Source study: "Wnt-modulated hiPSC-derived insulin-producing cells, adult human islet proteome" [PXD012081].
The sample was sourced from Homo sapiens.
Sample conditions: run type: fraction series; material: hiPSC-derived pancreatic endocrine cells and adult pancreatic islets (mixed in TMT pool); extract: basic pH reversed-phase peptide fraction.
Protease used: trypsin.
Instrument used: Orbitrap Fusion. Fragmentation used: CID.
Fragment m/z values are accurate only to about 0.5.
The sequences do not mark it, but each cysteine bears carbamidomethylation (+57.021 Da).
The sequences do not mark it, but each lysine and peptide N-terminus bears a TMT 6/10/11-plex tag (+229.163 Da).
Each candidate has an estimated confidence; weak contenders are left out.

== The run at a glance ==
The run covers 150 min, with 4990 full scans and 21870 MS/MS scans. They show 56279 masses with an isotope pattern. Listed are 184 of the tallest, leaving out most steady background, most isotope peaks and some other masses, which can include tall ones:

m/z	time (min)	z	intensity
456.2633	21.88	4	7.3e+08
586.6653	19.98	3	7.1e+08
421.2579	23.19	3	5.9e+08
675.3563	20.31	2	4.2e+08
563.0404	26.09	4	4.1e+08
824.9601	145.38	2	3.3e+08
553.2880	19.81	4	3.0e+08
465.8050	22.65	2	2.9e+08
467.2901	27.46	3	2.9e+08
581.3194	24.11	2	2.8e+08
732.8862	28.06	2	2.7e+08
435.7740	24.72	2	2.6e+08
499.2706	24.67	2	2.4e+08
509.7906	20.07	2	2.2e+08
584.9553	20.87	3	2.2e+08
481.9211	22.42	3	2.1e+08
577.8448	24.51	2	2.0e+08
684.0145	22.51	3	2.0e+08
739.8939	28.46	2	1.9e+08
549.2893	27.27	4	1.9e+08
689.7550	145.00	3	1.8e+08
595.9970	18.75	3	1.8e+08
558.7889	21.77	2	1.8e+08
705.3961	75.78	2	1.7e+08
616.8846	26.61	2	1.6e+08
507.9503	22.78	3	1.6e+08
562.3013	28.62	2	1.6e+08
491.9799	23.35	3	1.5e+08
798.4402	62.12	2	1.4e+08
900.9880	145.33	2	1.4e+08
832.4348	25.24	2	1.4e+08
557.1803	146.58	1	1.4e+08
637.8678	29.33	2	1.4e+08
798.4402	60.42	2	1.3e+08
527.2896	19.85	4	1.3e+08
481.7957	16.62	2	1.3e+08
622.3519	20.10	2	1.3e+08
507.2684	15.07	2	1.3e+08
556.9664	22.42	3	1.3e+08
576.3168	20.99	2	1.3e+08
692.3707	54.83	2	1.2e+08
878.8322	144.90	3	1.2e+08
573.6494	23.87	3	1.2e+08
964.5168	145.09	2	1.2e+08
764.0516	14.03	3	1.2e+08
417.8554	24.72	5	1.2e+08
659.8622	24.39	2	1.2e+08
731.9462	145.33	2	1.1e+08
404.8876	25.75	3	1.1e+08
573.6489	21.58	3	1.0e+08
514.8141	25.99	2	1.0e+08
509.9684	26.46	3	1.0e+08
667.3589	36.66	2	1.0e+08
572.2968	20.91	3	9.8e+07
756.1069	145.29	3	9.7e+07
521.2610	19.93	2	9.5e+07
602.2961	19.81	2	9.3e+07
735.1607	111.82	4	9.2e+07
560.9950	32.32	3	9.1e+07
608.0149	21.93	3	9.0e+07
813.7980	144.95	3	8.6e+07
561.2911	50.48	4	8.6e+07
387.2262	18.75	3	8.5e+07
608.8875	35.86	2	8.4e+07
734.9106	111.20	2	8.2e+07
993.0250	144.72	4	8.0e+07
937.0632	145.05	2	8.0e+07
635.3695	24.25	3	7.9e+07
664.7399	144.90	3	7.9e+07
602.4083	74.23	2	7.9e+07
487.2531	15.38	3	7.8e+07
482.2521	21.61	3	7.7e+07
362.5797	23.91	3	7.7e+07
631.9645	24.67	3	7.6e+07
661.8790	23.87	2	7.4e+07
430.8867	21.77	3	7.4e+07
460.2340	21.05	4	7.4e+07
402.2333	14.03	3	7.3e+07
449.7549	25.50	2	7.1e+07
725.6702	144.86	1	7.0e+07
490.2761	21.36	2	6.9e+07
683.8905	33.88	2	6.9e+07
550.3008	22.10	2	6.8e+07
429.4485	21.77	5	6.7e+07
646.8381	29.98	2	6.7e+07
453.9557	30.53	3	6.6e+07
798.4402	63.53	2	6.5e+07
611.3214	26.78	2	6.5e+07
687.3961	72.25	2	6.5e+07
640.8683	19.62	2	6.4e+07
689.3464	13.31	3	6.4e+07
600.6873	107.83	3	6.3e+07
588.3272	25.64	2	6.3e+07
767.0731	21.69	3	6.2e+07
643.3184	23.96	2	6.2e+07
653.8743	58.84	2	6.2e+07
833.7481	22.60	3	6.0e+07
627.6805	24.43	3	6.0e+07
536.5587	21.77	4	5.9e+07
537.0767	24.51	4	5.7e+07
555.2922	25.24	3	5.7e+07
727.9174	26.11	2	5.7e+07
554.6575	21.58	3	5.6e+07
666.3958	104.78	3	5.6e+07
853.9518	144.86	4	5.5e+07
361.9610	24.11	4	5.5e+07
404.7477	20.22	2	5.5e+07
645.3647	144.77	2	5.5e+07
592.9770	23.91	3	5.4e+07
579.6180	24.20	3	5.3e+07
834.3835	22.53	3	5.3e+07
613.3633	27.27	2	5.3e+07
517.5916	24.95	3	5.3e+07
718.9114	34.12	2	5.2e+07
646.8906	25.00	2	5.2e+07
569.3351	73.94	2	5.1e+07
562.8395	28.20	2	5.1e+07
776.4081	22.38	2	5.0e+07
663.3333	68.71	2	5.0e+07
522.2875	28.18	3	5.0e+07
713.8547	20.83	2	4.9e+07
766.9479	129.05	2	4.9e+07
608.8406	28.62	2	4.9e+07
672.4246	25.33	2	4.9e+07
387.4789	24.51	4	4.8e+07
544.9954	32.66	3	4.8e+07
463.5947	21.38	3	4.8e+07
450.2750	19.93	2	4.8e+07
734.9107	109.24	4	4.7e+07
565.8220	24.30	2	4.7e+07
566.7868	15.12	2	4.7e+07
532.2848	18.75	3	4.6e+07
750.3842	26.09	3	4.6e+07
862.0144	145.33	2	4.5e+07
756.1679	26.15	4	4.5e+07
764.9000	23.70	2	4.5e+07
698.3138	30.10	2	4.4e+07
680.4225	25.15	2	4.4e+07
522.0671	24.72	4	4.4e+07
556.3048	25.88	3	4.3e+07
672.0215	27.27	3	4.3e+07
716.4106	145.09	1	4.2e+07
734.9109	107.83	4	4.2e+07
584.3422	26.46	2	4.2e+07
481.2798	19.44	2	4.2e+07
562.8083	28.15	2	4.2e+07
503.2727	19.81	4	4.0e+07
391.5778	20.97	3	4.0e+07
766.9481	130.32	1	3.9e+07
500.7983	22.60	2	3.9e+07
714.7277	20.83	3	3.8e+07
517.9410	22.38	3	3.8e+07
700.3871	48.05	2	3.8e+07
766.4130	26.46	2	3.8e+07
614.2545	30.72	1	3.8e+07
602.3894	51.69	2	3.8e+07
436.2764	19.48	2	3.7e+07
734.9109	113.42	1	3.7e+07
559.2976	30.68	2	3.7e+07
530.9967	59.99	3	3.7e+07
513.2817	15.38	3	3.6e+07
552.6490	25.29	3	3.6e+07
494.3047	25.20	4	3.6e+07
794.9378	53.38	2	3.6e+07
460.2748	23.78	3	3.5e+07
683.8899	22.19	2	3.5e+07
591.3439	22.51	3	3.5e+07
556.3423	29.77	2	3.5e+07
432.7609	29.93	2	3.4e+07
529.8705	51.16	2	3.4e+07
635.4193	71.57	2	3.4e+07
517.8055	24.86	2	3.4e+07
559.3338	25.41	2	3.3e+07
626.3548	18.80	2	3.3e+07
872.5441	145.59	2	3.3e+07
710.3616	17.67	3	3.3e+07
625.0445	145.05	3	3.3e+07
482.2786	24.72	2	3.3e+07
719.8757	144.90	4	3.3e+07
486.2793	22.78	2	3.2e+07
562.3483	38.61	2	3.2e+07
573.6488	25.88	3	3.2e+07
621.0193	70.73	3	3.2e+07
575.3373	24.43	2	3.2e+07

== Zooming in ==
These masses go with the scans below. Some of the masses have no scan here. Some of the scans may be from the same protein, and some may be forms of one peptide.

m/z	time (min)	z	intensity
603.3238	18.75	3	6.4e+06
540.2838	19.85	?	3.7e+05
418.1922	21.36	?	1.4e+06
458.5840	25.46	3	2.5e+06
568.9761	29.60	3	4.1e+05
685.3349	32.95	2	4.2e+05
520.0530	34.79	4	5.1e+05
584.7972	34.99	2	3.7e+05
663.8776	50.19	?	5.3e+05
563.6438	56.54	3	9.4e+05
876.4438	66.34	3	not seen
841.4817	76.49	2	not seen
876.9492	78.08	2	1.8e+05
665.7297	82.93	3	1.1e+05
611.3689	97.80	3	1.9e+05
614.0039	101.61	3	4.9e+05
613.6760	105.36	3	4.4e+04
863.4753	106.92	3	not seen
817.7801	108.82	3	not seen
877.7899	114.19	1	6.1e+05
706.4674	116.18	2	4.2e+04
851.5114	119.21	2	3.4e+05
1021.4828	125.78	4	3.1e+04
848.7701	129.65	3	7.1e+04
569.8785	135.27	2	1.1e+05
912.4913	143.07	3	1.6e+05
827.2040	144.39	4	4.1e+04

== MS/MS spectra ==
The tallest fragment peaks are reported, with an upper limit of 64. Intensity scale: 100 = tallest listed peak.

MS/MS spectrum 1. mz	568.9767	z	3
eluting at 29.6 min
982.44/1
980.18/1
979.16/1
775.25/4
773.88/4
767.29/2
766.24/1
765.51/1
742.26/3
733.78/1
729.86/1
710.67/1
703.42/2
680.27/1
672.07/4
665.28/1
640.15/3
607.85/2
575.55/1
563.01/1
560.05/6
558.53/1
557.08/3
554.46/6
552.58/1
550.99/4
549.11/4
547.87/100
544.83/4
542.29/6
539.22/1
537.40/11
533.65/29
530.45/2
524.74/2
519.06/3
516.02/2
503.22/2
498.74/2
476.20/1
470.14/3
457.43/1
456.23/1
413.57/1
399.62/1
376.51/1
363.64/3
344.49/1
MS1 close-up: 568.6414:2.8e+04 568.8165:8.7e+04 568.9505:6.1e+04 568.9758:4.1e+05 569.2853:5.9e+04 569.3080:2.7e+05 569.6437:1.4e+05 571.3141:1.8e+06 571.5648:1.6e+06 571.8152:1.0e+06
Proposed peptide: ARPATVLGAM[+15.9949]EMGR
Confidence: outside chance
Lower-ranked matches: ARPATVLGAMEM[+15.9949]GR, outside chance
From: Aldo-keto reductase family 7 member A3 (AKR7A3, O95154) (or a close relative), if the peptide is right
Matched peaks for the leading candidate: 470.14 [b7(2+)]; 533.65 [b9(2+)]; 537.40 [b3-NH3]; 554.46 [b3]; 672.07 [b11(2+)]

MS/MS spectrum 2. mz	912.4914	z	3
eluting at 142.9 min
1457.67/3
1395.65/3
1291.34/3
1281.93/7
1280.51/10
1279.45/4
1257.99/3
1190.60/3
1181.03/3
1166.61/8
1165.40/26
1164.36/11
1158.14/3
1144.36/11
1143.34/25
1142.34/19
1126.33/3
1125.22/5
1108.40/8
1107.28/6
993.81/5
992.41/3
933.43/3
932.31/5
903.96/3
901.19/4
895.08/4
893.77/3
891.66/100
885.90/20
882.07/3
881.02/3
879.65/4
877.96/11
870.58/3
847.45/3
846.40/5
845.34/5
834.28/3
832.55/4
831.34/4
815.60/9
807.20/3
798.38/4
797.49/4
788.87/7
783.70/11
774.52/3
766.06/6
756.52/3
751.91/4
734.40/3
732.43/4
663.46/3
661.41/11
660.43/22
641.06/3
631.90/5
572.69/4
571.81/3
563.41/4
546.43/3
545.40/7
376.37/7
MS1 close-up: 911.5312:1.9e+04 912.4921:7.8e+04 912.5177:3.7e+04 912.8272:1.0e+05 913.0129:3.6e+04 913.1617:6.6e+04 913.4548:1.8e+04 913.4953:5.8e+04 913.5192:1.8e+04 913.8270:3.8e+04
Proposed peptide: QNFLLFDM[+15.9949]TTHPLTNNNIK
Confidence: secure
Lower-ranked matches: none found
From: Golgi phosphoprotein 3 (GOLPH3, Q9H4A6)
Matched peaks: 831.34 [y5]; 845.34 [b5]; 932.31 [y6]; 933.43 [y6 isotope]; 992.41 [b6]; 1107.28 [b7]; 1142.34 [y8]; 1279.45 [y9]

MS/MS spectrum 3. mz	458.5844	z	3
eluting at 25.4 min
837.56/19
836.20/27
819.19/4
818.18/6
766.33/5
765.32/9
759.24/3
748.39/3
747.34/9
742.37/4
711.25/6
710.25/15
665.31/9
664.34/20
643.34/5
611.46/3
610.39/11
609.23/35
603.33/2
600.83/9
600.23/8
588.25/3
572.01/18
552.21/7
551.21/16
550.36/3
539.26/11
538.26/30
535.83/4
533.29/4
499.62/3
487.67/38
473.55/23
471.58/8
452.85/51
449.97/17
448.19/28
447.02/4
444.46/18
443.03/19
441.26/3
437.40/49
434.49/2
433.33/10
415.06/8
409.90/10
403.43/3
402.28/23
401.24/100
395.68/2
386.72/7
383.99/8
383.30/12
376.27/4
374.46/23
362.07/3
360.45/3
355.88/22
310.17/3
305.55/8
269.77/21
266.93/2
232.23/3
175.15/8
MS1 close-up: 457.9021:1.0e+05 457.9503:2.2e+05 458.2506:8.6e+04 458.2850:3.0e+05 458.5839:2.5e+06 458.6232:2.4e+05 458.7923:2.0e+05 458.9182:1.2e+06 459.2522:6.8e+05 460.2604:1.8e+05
Proposed peptide: FSSITAHPER
Confidence: secure
Lower-ranked matches: none found
From: General transcription factor 3C polypeptide 2 (GTF3C2, Q8WUA4)
Matched peaks: 175.15 [y1]; 305.55 [y5(2+)]; 355.88 [y6(2+)]; 383.30 [b5(2+)]; 401.24 [y3]; 402.28 [y3 isotope]; 409.90 [b6-H2O(2+)]; 452.85 [parent-H2O(3+)]; 487.67 [b7(2+)]; 533.29 [b3-H2O]; 535.83 [b8(2+)]; 538.26 [y4]; 539.26 [y4 isotope]; 551.21 [b3]; 552.21 [b3 isotope]; 600.23 [b9(2+)]; 609.23 [y5]; 610.39 [y5 isotope]; 664.34 [b4]; 665.31 [b4 isotope]; 710.25 [y6]; 711.25 [y6 isotope]; 747.34 [b5-H2O]; 748.39 [b5-H2O isotope]; 765.32 [b5]; 766.33 [b5 isotope]

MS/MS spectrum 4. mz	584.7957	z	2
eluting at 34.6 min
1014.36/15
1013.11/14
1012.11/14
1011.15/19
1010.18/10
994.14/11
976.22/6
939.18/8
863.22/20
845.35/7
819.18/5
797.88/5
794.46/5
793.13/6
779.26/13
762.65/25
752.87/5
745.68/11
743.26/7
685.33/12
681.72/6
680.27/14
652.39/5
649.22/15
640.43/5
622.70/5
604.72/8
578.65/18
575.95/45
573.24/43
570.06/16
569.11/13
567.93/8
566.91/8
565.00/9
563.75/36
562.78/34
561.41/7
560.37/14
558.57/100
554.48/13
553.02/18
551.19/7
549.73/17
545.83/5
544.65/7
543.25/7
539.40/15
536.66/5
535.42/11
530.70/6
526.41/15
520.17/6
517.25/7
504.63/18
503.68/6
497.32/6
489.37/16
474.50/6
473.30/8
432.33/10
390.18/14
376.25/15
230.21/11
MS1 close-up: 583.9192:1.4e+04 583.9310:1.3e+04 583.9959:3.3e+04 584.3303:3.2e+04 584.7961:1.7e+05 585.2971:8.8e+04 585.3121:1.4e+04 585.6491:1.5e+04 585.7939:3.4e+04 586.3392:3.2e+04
Proposed peptide: CVCITMR
Confidence: secure
Lower-ranked matches: none found
From: DNA-directed RNA polymerase I subunit RPA2 (POLR1B, Q9H9Y6)
Matched peaks: 390.18 [b1]; 489.37 [b2]; 520.17 [y4]; 575.95 [parent-H2O(2+)]; 649.22 [b3]; 680.27 [y5]; 779.26 [y6]; 845.35 [b5-H2O]; 863.22 [b5]

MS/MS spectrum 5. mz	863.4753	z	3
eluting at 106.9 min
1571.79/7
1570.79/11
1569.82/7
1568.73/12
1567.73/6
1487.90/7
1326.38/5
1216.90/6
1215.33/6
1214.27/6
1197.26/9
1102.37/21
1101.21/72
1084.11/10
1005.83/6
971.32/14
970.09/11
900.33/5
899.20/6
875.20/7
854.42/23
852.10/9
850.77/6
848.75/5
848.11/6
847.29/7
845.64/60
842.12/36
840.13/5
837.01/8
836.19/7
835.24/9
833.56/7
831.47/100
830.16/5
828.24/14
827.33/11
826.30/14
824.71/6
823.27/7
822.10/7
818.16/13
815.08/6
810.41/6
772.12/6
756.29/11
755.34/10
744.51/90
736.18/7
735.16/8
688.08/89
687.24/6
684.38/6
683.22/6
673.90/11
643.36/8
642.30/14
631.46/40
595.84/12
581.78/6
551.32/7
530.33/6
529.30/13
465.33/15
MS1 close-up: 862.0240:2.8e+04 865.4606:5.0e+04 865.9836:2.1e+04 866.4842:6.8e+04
Proposed peptide: AVGKDNFALIPEGTNGIEER
Confidence: probable
Lower-ranked matches: none found
From: Dihydropyrimidinase-related protein 4 (DPYSL4, O14531)
Matched peaks: 465.33 [b5(2+)]; 529.30 [y4-NH3]; 530.33 [y4-NH3 isotope]; 551.32 [y10(2+)]; 595.84 [b7(2+)]; 631.46 [b8(2+)]; 688.08 [b9(2+)]; 744.51 [b10(2+)]; 818.16 [y7]; 1487.90 [b10]

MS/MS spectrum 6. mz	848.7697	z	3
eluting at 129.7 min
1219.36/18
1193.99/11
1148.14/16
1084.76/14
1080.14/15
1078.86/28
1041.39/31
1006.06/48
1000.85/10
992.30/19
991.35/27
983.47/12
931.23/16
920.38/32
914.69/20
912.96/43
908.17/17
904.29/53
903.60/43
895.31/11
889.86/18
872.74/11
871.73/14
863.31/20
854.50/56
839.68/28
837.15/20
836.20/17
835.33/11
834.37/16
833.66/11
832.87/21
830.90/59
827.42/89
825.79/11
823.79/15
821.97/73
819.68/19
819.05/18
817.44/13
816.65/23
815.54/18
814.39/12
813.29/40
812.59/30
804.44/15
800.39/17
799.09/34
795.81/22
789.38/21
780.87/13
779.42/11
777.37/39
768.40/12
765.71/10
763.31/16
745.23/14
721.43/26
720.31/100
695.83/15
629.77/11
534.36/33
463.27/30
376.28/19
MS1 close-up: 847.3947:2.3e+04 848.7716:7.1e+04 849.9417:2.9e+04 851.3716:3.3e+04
Proposed peptide: LFTAHN[+0.9840]NM[+15.9949]TNYATVWASK
Confidence: uncertain
Lower-ranked matches: LFTAHNN[+0.9840]M[+15.9949]TNYATVWASK, outside chance; LFTAHNNM[+15.9949]TN[+0.9840]YATVWASK, outside chance
From: ATP-dependent RNA helicase A (DHX9, Q08211)
Matched peaks for the leading candidate: 376.28 [y1]; 463.27 [y2]; 534.36 [y3]; 695.83 [b10(2+)]; 720.31 [y4]; 721.43 [y4 isotope]; 768.40 [b11-H2O(2+)]; 777.37 [b11(2+)]; 813.29 [b12(2+)]; 854.50 [b13-H2O(2+)]; 863.31 [b13(2+)]; 912.96 [b14(2+)]; 920.38 [y6]; 991.35 [y7]; 992.30 [y7 isotope]; 1006.06 [b15(2+)]; 1041.39 [b16(2+)]; 1084.76 [b17(2+)]

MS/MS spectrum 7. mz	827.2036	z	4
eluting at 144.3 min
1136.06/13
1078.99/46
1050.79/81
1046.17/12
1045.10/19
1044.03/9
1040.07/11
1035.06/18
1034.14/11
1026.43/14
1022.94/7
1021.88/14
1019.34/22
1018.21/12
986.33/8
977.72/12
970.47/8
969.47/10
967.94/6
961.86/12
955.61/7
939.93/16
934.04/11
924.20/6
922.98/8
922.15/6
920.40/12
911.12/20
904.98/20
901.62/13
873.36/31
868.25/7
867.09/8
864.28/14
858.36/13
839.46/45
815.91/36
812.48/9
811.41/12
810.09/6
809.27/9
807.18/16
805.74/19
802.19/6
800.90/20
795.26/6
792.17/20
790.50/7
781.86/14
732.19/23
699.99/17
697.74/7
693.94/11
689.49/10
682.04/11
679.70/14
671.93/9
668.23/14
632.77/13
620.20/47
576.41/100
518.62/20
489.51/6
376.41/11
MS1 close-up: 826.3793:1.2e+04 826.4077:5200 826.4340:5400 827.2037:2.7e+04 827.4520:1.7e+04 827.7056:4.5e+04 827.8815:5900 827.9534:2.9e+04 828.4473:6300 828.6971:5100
Proposed peptide: GIYKDDIAQVDYVEPSQNTISLK with a sodium ion in place of a proton (+21.982 Da) (unlocalised)
Confidence: probable
Lower-ranked matches: none found
From: Transcription elongation factor SPT5 (SUPT5H, O00267)
Matched peaks: 376.41 [y1]; 489.51 [y2]; 518.62 [b5(2+)]; 576.41 [y3]; 668.23 [b8(2+)]; 689.49 [y4]; 732.19 [b9(2+)]; 790.50 [y5]; 815.91 [y12(2+)]; 839.46 [b11(2+)]; 873.36 [y13(2+)]; 920.40 [b12(2+) or b4]; 922.98 [y14(2+)]; 986.33 [y15(2+)]; 1078.99 [y17(2+)]; 1136.06 [y18(2+)]

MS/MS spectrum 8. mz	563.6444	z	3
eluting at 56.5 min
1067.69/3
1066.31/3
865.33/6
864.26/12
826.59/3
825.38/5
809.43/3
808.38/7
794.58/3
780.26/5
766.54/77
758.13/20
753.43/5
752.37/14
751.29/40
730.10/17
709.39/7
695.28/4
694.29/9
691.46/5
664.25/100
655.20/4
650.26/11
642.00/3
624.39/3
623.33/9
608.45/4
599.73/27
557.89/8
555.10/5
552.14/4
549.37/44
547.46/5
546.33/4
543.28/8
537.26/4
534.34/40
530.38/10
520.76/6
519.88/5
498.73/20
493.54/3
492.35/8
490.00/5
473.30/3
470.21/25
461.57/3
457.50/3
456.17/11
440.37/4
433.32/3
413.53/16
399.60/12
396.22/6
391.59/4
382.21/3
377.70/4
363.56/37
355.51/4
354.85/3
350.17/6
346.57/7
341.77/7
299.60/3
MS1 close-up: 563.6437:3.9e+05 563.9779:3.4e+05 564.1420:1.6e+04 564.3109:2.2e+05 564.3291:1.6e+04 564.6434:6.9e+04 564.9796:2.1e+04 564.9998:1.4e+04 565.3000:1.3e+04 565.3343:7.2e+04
Proposed peptide: ARPATVLGAMEMGR
Confidence: secure
Lower-ranked matches: none found
From: Aldo-keto reductase family 7 member A3 (AKR7A3, O95154) (or a close relative)
Matched peaks: 363.56 [b5(2+) or y3]; 413.53 [b6(2+)]; 470.21 [b7(2+)]; 492.35 [y4]; 498.73 [b8(2+)]; 557.89 [parent-H2O(3+)]; 599.73 [b10(2+)]; 623.33 [y5]; 624.39 [y5 isotope]; 664.25 [b11(2+)]; 694.29 [y6]; 695.28 [y6 isotope]; 751.29 [y7]; 752.37 [y7 isotope]; 758.13 [b13(2+)]; 864.26 [y8]; 865.33 [y8 isotope]

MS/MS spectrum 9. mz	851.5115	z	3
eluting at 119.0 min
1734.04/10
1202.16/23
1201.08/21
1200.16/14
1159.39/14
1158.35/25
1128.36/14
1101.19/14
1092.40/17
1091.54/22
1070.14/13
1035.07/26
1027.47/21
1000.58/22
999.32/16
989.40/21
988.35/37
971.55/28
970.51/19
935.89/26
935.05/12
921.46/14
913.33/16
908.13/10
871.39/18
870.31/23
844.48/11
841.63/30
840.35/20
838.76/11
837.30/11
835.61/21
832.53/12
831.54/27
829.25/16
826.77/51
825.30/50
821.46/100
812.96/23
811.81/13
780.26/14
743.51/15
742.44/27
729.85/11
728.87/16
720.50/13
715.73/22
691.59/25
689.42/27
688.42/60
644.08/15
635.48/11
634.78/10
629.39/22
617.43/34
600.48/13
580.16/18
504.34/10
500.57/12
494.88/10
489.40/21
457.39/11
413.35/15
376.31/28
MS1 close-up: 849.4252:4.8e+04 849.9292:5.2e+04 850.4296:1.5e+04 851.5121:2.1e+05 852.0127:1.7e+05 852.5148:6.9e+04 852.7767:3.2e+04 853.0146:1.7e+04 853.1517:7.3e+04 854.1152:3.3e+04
Proposed peptide: unknown

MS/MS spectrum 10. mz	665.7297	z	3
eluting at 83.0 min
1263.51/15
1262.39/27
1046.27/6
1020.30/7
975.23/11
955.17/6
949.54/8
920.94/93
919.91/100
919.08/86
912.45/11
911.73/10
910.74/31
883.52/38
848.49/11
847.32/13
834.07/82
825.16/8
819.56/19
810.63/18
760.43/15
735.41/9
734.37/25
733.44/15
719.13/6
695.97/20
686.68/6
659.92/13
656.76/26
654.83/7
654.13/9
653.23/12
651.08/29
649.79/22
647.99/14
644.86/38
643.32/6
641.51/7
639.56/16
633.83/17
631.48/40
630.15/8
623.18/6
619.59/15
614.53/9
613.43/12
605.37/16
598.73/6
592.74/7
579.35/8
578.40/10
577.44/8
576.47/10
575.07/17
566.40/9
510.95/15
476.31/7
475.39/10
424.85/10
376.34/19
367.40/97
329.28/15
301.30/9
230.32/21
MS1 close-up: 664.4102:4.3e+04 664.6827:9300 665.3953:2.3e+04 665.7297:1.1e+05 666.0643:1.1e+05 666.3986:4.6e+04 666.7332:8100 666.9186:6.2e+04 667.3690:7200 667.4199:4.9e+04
Proposed peptide: VFEELQATDKK
Confidence: secure
Lower-ranked matches: none found
From: Nuclear pore complex protein Nup107 (NUP107, P57740)
Matched peaks: 301.30 [a1]; 329.28 [b1]; 367.40 [y2(2+)]; 376.34 [y1]; 475.39 [y4(2+)]; 510.95 [y5(2+)]; 575.07 [y6(2+)]; 605.37 [b3]; 631.48 [y7(2+)]; 659.92 [parent-H2O(3+)]; 695.97 [y8(2+)]; 733.44 [y2]; 734.37 [b4]; 735.41 [b4 isotope]; 760.43 [y9(2+)]; 810.63 [b10(2+)]; 825.16 [y10-H2O(2+)]; 834.07 [y10(2+)]; 847.32 [b5]; 949.54 [y4]

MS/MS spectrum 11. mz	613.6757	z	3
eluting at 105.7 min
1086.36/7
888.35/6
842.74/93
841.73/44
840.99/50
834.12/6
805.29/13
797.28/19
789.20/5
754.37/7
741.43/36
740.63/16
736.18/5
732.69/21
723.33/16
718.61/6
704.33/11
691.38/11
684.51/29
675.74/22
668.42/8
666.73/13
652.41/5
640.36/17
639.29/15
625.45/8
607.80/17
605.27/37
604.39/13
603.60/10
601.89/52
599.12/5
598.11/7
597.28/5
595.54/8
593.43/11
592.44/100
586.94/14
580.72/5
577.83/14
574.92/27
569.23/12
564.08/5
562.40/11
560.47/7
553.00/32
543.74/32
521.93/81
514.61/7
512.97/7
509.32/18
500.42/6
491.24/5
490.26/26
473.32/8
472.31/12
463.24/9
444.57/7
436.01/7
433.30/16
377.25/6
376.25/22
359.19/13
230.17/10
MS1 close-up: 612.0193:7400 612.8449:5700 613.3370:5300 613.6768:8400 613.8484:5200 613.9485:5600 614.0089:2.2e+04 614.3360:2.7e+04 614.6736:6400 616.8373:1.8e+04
Proposed peptide: LLLATM[+15.9949]ESMNGGK
Confidence: secure
Lower-ranked matches: none found
From: Aldehyde dehydrogenase 1A1 (ALDH1A1, P00352)
Matched peaks: 359.19 [y1-NH3]; 376.25 [y1]; 377.25 [y1 isotope]; 433.30 [y2]; 472.31 [y3-H2O]; 490.26 [y3]; 491.24 [y3 isotope]; 500.42 [b7-H2O(2+)]; 509.32 [b7(2+)]; 543.74 [b8-H2O(2+)]; 553.00 [b8(2+)]; 569.23 [b3]; 604.39 [y4]; 607.80 [parent-H2O(3+)]; 640.36 [b4]; 704.33 [b11(2+)]; 741.43 [b5]; 888.35 [b6]

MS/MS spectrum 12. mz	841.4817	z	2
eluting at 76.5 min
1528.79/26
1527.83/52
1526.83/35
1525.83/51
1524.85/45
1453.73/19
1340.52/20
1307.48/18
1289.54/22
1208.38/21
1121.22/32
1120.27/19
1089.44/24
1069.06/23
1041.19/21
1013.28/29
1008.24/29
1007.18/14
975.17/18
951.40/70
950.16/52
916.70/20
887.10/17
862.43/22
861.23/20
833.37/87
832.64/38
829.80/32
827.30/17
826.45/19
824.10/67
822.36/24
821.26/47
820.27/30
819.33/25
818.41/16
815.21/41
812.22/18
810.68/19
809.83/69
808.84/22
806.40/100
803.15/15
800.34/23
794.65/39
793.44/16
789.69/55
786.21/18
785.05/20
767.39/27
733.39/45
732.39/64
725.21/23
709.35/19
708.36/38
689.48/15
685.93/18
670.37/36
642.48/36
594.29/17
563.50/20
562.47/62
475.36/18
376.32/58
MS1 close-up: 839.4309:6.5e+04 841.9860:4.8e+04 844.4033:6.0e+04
Proposed peptide: SNYNLEGISVK
Confidence: secure
Lower-ranked matches: none found
From: Echinoderm microtubule-associated protein-like 3 (EML3, Q32P44)
Matched peaks: 376.32 [y1]; 475.36 [y2]; 562.47 [y3]; 563.50 [y3 isotope]; 594.29 [b3]; 708.36 [b4]; 709.35 [b4 isotope]; 732.39 [y5]; 793.44 [a5]; 821.26 [b5]; 822.36 [b5 isotope]; 832.64 [parent-H2O(2+)]; 1289.54 [b10-NH3]

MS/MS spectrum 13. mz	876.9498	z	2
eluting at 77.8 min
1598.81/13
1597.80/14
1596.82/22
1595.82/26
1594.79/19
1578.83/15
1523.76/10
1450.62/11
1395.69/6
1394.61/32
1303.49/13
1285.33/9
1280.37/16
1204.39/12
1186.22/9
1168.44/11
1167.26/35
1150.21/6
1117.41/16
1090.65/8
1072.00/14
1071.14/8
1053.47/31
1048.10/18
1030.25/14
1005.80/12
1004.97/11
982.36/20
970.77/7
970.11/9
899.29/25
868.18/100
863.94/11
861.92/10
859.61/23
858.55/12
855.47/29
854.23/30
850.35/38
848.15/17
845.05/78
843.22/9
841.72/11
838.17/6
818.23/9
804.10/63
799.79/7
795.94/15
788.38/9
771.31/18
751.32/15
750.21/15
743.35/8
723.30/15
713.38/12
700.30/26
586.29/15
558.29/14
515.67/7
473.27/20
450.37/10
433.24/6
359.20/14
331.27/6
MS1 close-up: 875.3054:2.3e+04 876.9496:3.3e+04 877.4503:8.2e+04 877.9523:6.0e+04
Proposed peptide: ENLNAQMSSVFQR
Confidence: secure
Lower-ranked matches: none found
From: Exportin-4 (XPO4, Q9C0E2)
Matched peaks: 331.27 [a1]; 359.20 [b1]; 433.24 [y3-NH3]; 450.37 [y3]; 473.27 [b2]; 558.29 [a3]; 586.29 [b3]; 700.30 [b4]; 723.30 [y6]; 743.35 [a5]; 771.31 [b5]; 854.23 [y7]; 868.18 [parent-H2O(2+)]; 899.29 [b6]; 982.36 [y8]; 1030.25 [b7]; 1053.47 [y9]; 1117.41 [b8]; 1167.26 [y10]; 1168.44 [y10 isotope]; 1204.39 [b9]; 1280.37 [y11]; 1303.49 [b10]; 1394.61 [y12]; 1395.69 [y12 isotope]; 1450.62 [b11]; 1578.83 [b12]

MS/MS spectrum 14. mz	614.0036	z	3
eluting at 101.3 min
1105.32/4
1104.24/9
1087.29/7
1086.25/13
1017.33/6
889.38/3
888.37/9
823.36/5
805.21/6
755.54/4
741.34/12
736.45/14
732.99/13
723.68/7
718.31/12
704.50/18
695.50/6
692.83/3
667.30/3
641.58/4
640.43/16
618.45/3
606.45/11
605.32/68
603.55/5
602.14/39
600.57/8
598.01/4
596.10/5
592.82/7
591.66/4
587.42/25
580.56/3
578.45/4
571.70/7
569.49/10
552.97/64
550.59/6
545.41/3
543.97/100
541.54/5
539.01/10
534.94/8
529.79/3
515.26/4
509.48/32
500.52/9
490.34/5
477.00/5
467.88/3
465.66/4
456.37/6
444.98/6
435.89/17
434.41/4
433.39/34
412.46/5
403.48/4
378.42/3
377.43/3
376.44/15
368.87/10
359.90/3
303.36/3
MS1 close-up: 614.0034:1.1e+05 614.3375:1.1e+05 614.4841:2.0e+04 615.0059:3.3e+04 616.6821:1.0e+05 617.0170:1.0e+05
Compared with scan 11, this peptide measures about 0.98 Da heavier. The peaks in common include that scan's b5, b6, b7(2+), b8(2+), b11(2+), y1, y2 and y3.
Proposed peptide: LLLATM[+15.9949]ESMN[+0.9840]GGK
Confidence: secure
Lower-ranked matches: none found
From: Aldehyde dehydrogenase 1A1 (ALDH1A1, P00352)
Matched peaks: 368.87 [y5(2+)]; 376.44 [y1]; 377.43 [y1 isotope]; 433.39 [y2]; 434.41 [y2 isotope]; 435.89 [b6-H2O(2+)]; 456.37 [b2]; 490.34 [y3]; 500.52 [b7-H2O(2+)]; 509.48 [b7(2+)]; 543.97 [b8-H2O(2+)]; 552.97 [b8(2+)]; 569.49 [b3]; 587.42 [y4-H2O]; 600.57 [y9(2+)]; 605.32 [y4]; 606.45 [y4 isotope]; 618.45 [b9(2+)]; 640.43 [b4]; 641.58 [b4 isotope]; 692.83 [y11(2+)]; 704.50 [b11(2+)]; 718.31 [y5-H2O]; 732.99 [b12(2+)]; 736.45 [y5]; 741.34 [b5]; 823.36 [y6]; 888.37 [b6]; 889.38 [b6 isotope]

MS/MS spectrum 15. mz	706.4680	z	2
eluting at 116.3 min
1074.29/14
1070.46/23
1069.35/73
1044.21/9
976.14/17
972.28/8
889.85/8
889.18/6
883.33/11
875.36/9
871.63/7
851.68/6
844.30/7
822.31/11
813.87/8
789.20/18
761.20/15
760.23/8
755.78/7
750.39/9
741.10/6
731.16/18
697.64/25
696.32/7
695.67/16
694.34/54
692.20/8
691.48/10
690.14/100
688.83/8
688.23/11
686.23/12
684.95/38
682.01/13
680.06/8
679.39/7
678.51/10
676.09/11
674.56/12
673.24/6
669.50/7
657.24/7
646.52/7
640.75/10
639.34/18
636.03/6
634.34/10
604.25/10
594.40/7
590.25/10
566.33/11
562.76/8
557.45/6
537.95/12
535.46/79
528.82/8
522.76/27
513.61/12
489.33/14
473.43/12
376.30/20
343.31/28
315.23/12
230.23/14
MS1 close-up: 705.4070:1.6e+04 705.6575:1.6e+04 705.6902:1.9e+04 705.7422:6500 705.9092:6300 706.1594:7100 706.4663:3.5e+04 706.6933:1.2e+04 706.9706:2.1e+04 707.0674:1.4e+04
Proposed peptide: LPPATLTLK
Confidence: secure
Lower-ranked matches: none found
From: LYR motif-containing protein 2 (LYRM2, Q9NU23)
Matched peaks: 315.23 [a1]; 343.31 [b1]; 376.30 [y1]; 489.33 [y2]; 535.46 [y8(2+)]; 590.25 [y3 or b4-H2O]; 691.48 [b5-H2O]; 697.64 [parent-H2O(2+)]; 1069.35 [y8]; 1070.46 [y8 isotope]

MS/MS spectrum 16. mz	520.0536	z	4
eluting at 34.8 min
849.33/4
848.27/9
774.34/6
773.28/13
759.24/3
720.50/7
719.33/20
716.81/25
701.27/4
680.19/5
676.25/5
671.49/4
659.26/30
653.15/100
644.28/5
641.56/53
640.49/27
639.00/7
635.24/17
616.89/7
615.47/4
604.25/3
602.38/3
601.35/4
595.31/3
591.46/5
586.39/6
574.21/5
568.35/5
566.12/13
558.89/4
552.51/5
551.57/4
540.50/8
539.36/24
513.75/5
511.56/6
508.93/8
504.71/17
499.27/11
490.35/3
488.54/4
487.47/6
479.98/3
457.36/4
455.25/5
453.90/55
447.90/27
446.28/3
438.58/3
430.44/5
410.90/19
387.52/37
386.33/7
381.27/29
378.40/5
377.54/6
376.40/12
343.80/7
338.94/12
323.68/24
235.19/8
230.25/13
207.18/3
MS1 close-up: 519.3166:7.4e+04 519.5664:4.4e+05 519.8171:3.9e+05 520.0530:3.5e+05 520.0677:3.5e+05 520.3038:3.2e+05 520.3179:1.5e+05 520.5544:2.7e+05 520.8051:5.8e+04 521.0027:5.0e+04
Proposed peptide: SISSDEVKPHYK
Confidence: secure
Lower-ranked matches: none found
From: E3 ubiquitin-protein ligase listerin (LTN1, O94822)
Matched peaks: 338.94 [y3(2+)]; 376.40 [y1]; 387.52 [y4(2+)]; 410.90 [y6(3+)]; 453.90 [y7(3+)]; 499.27 [b3-H2O]; 539.36 [y2]; 540.50 [y2 isotope]; 566.12 [y5(2+)]; 604.25 [b4]; 615.47 [y6(2+)]; 653.15 [b8(2+)]; 659.26 [y3-NH3]; 676.25 [y3]; 719.33 [b5]; 720.50 [b5 isotope]; 773.28 [y4]; 774.34 [y4 isotope]; 848.27 [b6]; 849.33 [b6 isotope]

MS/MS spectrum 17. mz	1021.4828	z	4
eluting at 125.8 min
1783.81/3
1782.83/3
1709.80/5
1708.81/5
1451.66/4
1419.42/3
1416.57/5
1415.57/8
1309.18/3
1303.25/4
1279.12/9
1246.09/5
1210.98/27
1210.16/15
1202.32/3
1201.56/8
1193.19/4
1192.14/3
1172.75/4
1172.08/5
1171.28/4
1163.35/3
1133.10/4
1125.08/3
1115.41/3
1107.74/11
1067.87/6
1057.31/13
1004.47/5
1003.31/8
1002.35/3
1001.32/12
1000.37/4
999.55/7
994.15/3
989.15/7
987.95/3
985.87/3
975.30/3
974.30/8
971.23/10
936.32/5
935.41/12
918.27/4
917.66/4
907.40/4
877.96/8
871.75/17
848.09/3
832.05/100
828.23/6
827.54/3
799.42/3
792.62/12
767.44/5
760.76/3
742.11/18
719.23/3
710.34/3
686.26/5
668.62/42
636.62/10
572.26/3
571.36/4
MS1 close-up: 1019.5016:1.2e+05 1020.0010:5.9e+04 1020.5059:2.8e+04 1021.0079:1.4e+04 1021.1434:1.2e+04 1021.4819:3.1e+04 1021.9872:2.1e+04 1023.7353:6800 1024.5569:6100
Proposed peptide: unassigned

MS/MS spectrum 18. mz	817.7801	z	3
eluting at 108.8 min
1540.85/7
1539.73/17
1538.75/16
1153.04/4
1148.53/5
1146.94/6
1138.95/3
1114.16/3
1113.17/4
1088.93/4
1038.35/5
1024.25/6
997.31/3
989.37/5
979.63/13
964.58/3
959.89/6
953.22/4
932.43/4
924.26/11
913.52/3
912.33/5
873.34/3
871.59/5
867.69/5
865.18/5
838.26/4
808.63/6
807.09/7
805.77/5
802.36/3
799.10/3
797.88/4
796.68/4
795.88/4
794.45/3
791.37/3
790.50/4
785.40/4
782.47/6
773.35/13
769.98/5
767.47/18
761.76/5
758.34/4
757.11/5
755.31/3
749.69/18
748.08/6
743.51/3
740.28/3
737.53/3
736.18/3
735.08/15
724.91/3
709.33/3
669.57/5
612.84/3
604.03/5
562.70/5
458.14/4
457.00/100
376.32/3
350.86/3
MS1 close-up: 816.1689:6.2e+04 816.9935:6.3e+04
Proposed peptide: unidentified

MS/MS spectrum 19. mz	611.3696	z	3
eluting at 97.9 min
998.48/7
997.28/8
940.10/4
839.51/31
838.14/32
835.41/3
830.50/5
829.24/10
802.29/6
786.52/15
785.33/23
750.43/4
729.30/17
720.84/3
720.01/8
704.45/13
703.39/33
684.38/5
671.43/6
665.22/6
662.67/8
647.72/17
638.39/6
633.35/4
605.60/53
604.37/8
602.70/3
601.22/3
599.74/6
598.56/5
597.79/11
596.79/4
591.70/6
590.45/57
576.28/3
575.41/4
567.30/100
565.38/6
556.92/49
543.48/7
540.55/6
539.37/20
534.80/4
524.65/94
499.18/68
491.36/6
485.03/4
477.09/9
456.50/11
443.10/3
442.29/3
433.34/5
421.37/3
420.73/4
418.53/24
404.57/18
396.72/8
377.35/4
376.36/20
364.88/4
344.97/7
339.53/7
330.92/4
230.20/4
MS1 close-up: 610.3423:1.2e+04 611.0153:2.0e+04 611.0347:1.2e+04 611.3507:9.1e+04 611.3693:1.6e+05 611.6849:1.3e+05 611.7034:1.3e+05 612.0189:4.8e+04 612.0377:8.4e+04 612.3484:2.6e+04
Proposed peptide: KTFPDFVYK
Confidence: secure
Lower-ranked matches: none found
From: Dihydropyrimidinase-related protein 4 (DPYSL4, O14531)
Matched peaks: 376.36 [y1]; 377.35 [y1 isotope]; 418.53 [b3(2+)]; 499.18 [y6(2+)]; 524.65 [b5(2+)]; 539.37 [y2]; 540.55 [y2 isotope]; 597.79 [b6(2+)]; 605.60 [parent-H2O(3+)]; 638.39 [y3]; 647.72 [b7(2+)]; 671.43 [b2-NH3]; 729.30 [b8(2+)]; 785.33 [y4]; 786.52 [y4 isotope]; 835.41 [b3]

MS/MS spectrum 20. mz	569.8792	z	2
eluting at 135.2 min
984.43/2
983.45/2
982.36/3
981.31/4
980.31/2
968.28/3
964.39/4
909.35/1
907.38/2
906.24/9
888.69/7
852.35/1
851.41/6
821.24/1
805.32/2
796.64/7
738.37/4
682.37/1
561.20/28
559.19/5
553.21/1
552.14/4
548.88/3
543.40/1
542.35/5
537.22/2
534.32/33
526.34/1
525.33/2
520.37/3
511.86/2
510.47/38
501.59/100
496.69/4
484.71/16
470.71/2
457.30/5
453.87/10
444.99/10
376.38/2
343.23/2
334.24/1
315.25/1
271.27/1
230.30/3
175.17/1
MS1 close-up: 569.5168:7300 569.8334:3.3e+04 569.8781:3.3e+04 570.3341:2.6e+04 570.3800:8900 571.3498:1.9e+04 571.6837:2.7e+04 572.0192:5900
Proposed peptide: LNIPAILR
Confidence: favoured
Lower-ranked matches: none found
From: PHD finger protein 14 (PHF14, O94880), if the peptide is right
Matched peaks: 343.23 [b1]; 457.30 [b2]; 542.35 [a3]; 738.37 [b5]; 851.41 [b6]; 852.35 [b6 isotope]; 964.39 [b7]

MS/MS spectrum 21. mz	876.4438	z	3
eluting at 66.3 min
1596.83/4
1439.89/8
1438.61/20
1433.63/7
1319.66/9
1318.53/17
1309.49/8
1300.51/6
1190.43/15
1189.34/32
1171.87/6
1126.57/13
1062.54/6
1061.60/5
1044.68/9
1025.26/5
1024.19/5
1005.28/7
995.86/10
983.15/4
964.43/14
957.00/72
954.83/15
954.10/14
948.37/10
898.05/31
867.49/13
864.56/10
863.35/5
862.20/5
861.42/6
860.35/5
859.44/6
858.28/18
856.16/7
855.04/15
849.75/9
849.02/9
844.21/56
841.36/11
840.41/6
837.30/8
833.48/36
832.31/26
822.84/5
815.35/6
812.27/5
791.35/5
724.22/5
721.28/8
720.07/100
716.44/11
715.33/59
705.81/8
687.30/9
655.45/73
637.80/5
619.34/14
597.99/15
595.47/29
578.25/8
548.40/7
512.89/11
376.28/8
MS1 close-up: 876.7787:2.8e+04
Proposed peptide: YGQHPPDAVDEPQMLTNEK
Confidence: secure
Lower-ranked matches: none found
From: DNA (cytosine-5)-methyltransferase 1 (DNMT1, P26358)
Matched peaks: 376.28 [y1]; 512.89 [b7(2+)]; 548.40 [b8(2+)]; 578.25 [b3]; 595.47 [y8(2+)]; 597.99 [b9(2+)]; 619.34 [y3]; 655.45 [b10(2+)]; 687.30 [a4]; 715.33 [b4]; 716.44 [b4 isotope]; 720.07 [b11(2+) or y4]; 812.27 [b5]; 815.35 [y5-H2O]; 832.31 [b13(2+)]; 833.48 [y5]; 898.05 [b14(2+)]; 948.37 [y15-NH3(2+) or y15-H2O(2+)]; 954.83 [b15(2+)]; 957.00 [y15(2+)]; 964.43 [y6]; 995.86 [b16-H2O(2+)]; 1126.57 [b18(2+)]; 1189.34 [y8]; 1190.43 [y8 isotope]; 1300.51 [y9-H2O]; 1309.49 [b10]; 1318.53 [y9]; 1319.66 [y9 isotope]; 1433.63 [y10]; 1438.61 [b11]

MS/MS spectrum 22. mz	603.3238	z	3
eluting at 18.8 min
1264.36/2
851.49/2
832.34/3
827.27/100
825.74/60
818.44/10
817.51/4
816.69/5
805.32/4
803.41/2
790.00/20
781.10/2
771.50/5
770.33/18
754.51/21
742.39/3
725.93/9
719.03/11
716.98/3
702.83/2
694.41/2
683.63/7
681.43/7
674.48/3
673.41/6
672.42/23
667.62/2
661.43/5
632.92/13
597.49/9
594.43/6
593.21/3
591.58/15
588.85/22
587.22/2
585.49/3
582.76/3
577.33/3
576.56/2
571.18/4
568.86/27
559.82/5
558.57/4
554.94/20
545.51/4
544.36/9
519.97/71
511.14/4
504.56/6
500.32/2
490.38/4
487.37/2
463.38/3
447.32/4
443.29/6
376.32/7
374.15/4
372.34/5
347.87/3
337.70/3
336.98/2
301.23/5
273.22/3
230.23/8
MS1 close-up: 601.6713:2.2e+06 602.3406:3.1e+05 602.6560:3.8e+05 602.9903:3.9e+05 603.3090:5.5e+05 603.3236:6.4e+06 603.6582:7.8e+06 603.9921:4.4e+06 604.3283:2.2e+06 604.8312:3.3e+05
Proposed peptide: NISQELNM[+15.9949]EQK
Confidence: uncertain
Lower-ranked matches: AAECKVDSIGSGR, outside chance
From: PHD finger protein 14 (PHF14, O94880), if the peptide is right
Matched peaks for the leading candidate: 376.32 [y1]; 544.36 [b3]; 545.51 [b3 isotope]; 559.82 [y7-H2O(2+)]; 568.86 [y7(2+)]; 597.49 [parent-H2O(3+)]; 632.92 [y8(2+)]; 672.42 [b4]; 673.41 [b4 isotope]; 716.98 [b10(2+)]

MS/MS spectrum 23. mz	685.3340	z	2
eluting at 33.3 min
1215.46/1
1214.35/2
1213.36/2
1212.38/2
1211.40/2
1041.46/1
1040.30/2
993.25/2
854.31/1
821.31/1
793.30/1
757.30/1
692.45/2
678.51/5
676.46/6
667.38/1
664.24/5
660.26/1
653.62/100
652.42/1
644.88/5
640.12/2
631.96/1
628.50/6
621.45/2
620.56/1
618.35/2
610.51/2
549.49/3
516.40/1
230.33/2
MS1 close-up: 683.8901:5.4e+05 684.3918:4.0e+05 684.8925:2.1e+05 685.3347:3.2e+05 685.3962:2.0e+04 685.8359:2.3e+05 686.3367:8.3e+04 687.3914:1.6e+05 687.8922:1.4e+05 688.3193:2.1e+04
Proposed peptide: M[+15.9949]AEDELFNR
Confidence: probable
Lower-ranked matches: none found
From: Nuclear pore complex protein Nup107 (NUP107, P57740)
Matched peaks: 664.24 [a4]; 676.46 [parent-H2O(2+)]; 678.51 [y5]; 692.45 [b4]

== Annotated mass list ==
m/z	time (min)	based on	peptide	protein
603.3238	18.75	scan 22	NISQELNM[+15.9949]EQK (only a guess)	PHF14, if the peptide is right
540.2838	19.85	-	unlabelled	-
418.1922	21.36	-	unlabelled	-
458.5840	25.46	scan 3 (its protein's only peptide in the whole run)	FSSITAHPER	GTF3C2 (rests on one peptide)
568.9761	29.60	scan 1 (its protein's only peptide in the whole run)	ARPATVLGAM[+15.9949]EMGR (only a guess)	AKR7A3 (or a close relative), if the peptide is right (rests on one peptide)
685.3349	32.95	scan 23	M[+15.9949]AEDELFNR	NUP107
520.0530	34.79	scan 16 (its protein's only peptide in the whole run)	SISSDEVKPHYK	LTN1 (rests on one peptide)
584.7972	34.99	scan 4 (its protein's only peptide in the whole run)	CVCITMR	POLR1B (rests on one peptide)
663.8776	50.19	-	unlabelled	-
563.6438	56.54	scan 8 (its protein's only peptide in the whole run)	ARPATVLGAMEMGR	AKR7A3 (or a close relative) (rests on one peptide)
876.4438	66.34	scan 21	YGQHPPDAVDEPQMLTNEK	DNMT1
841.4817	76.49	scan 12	SNYNLEGISVK	EML3
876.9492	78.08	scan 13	ENLNAQMSSVFQR	XPO4
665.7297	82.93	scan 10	VFEELQATDKK	NUP107
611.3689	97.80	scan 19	KTFPDFVYK	DPYSL4
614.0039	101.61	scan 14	LLLATM[+15.9949]ESMN[+0.9840]GGK	ALDH1A1
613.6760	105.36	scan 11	LLLATM[+15.9949]ESMNGGK	ALDH1A1
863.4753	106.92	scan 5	AVGKDNFALIPEGTNGIEER	DPYSL4
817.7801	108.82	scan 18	unlabelled	-
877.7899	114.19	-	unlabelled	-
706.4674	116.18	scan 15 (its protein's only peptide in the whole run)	LPPATLTLK	LYRM2 (rests on one peptide)
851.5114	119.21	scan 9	unlabelled	-
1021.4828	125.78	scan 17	unlabelled	-
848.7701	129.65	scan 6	LFTAHN[+0.9840]NM[+15.9949]TNYATVWASK (site uncertain)	DHX9
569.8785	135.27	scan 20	LNIPAILR (uncertain)	PHF14, if the peptide is right
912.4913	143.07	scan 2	QNFLLFDM[+15.9949]TTHPLTNNNIK	GOLPH3
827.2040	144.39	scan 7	GIYKDDIAQVDYVEPSQNTISLK and a sodium ion in place of a proton (+21.982 Da), position not fixed by the fragments	SUPT5H

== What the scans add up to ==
- Scans 5 and 19: 2 peptides of Dihydropyrimidinase-related protein 4 (DPYSL4, O14531). These scans cover residues 342-361 and 472-480 of its 572 residues.
- Scans 10 and 23: 2 peptides of Nuclear pore complex protein Nup107 (NUP107, P57740). These scans cover residues 414-422 and 492-502 of its 925 residues.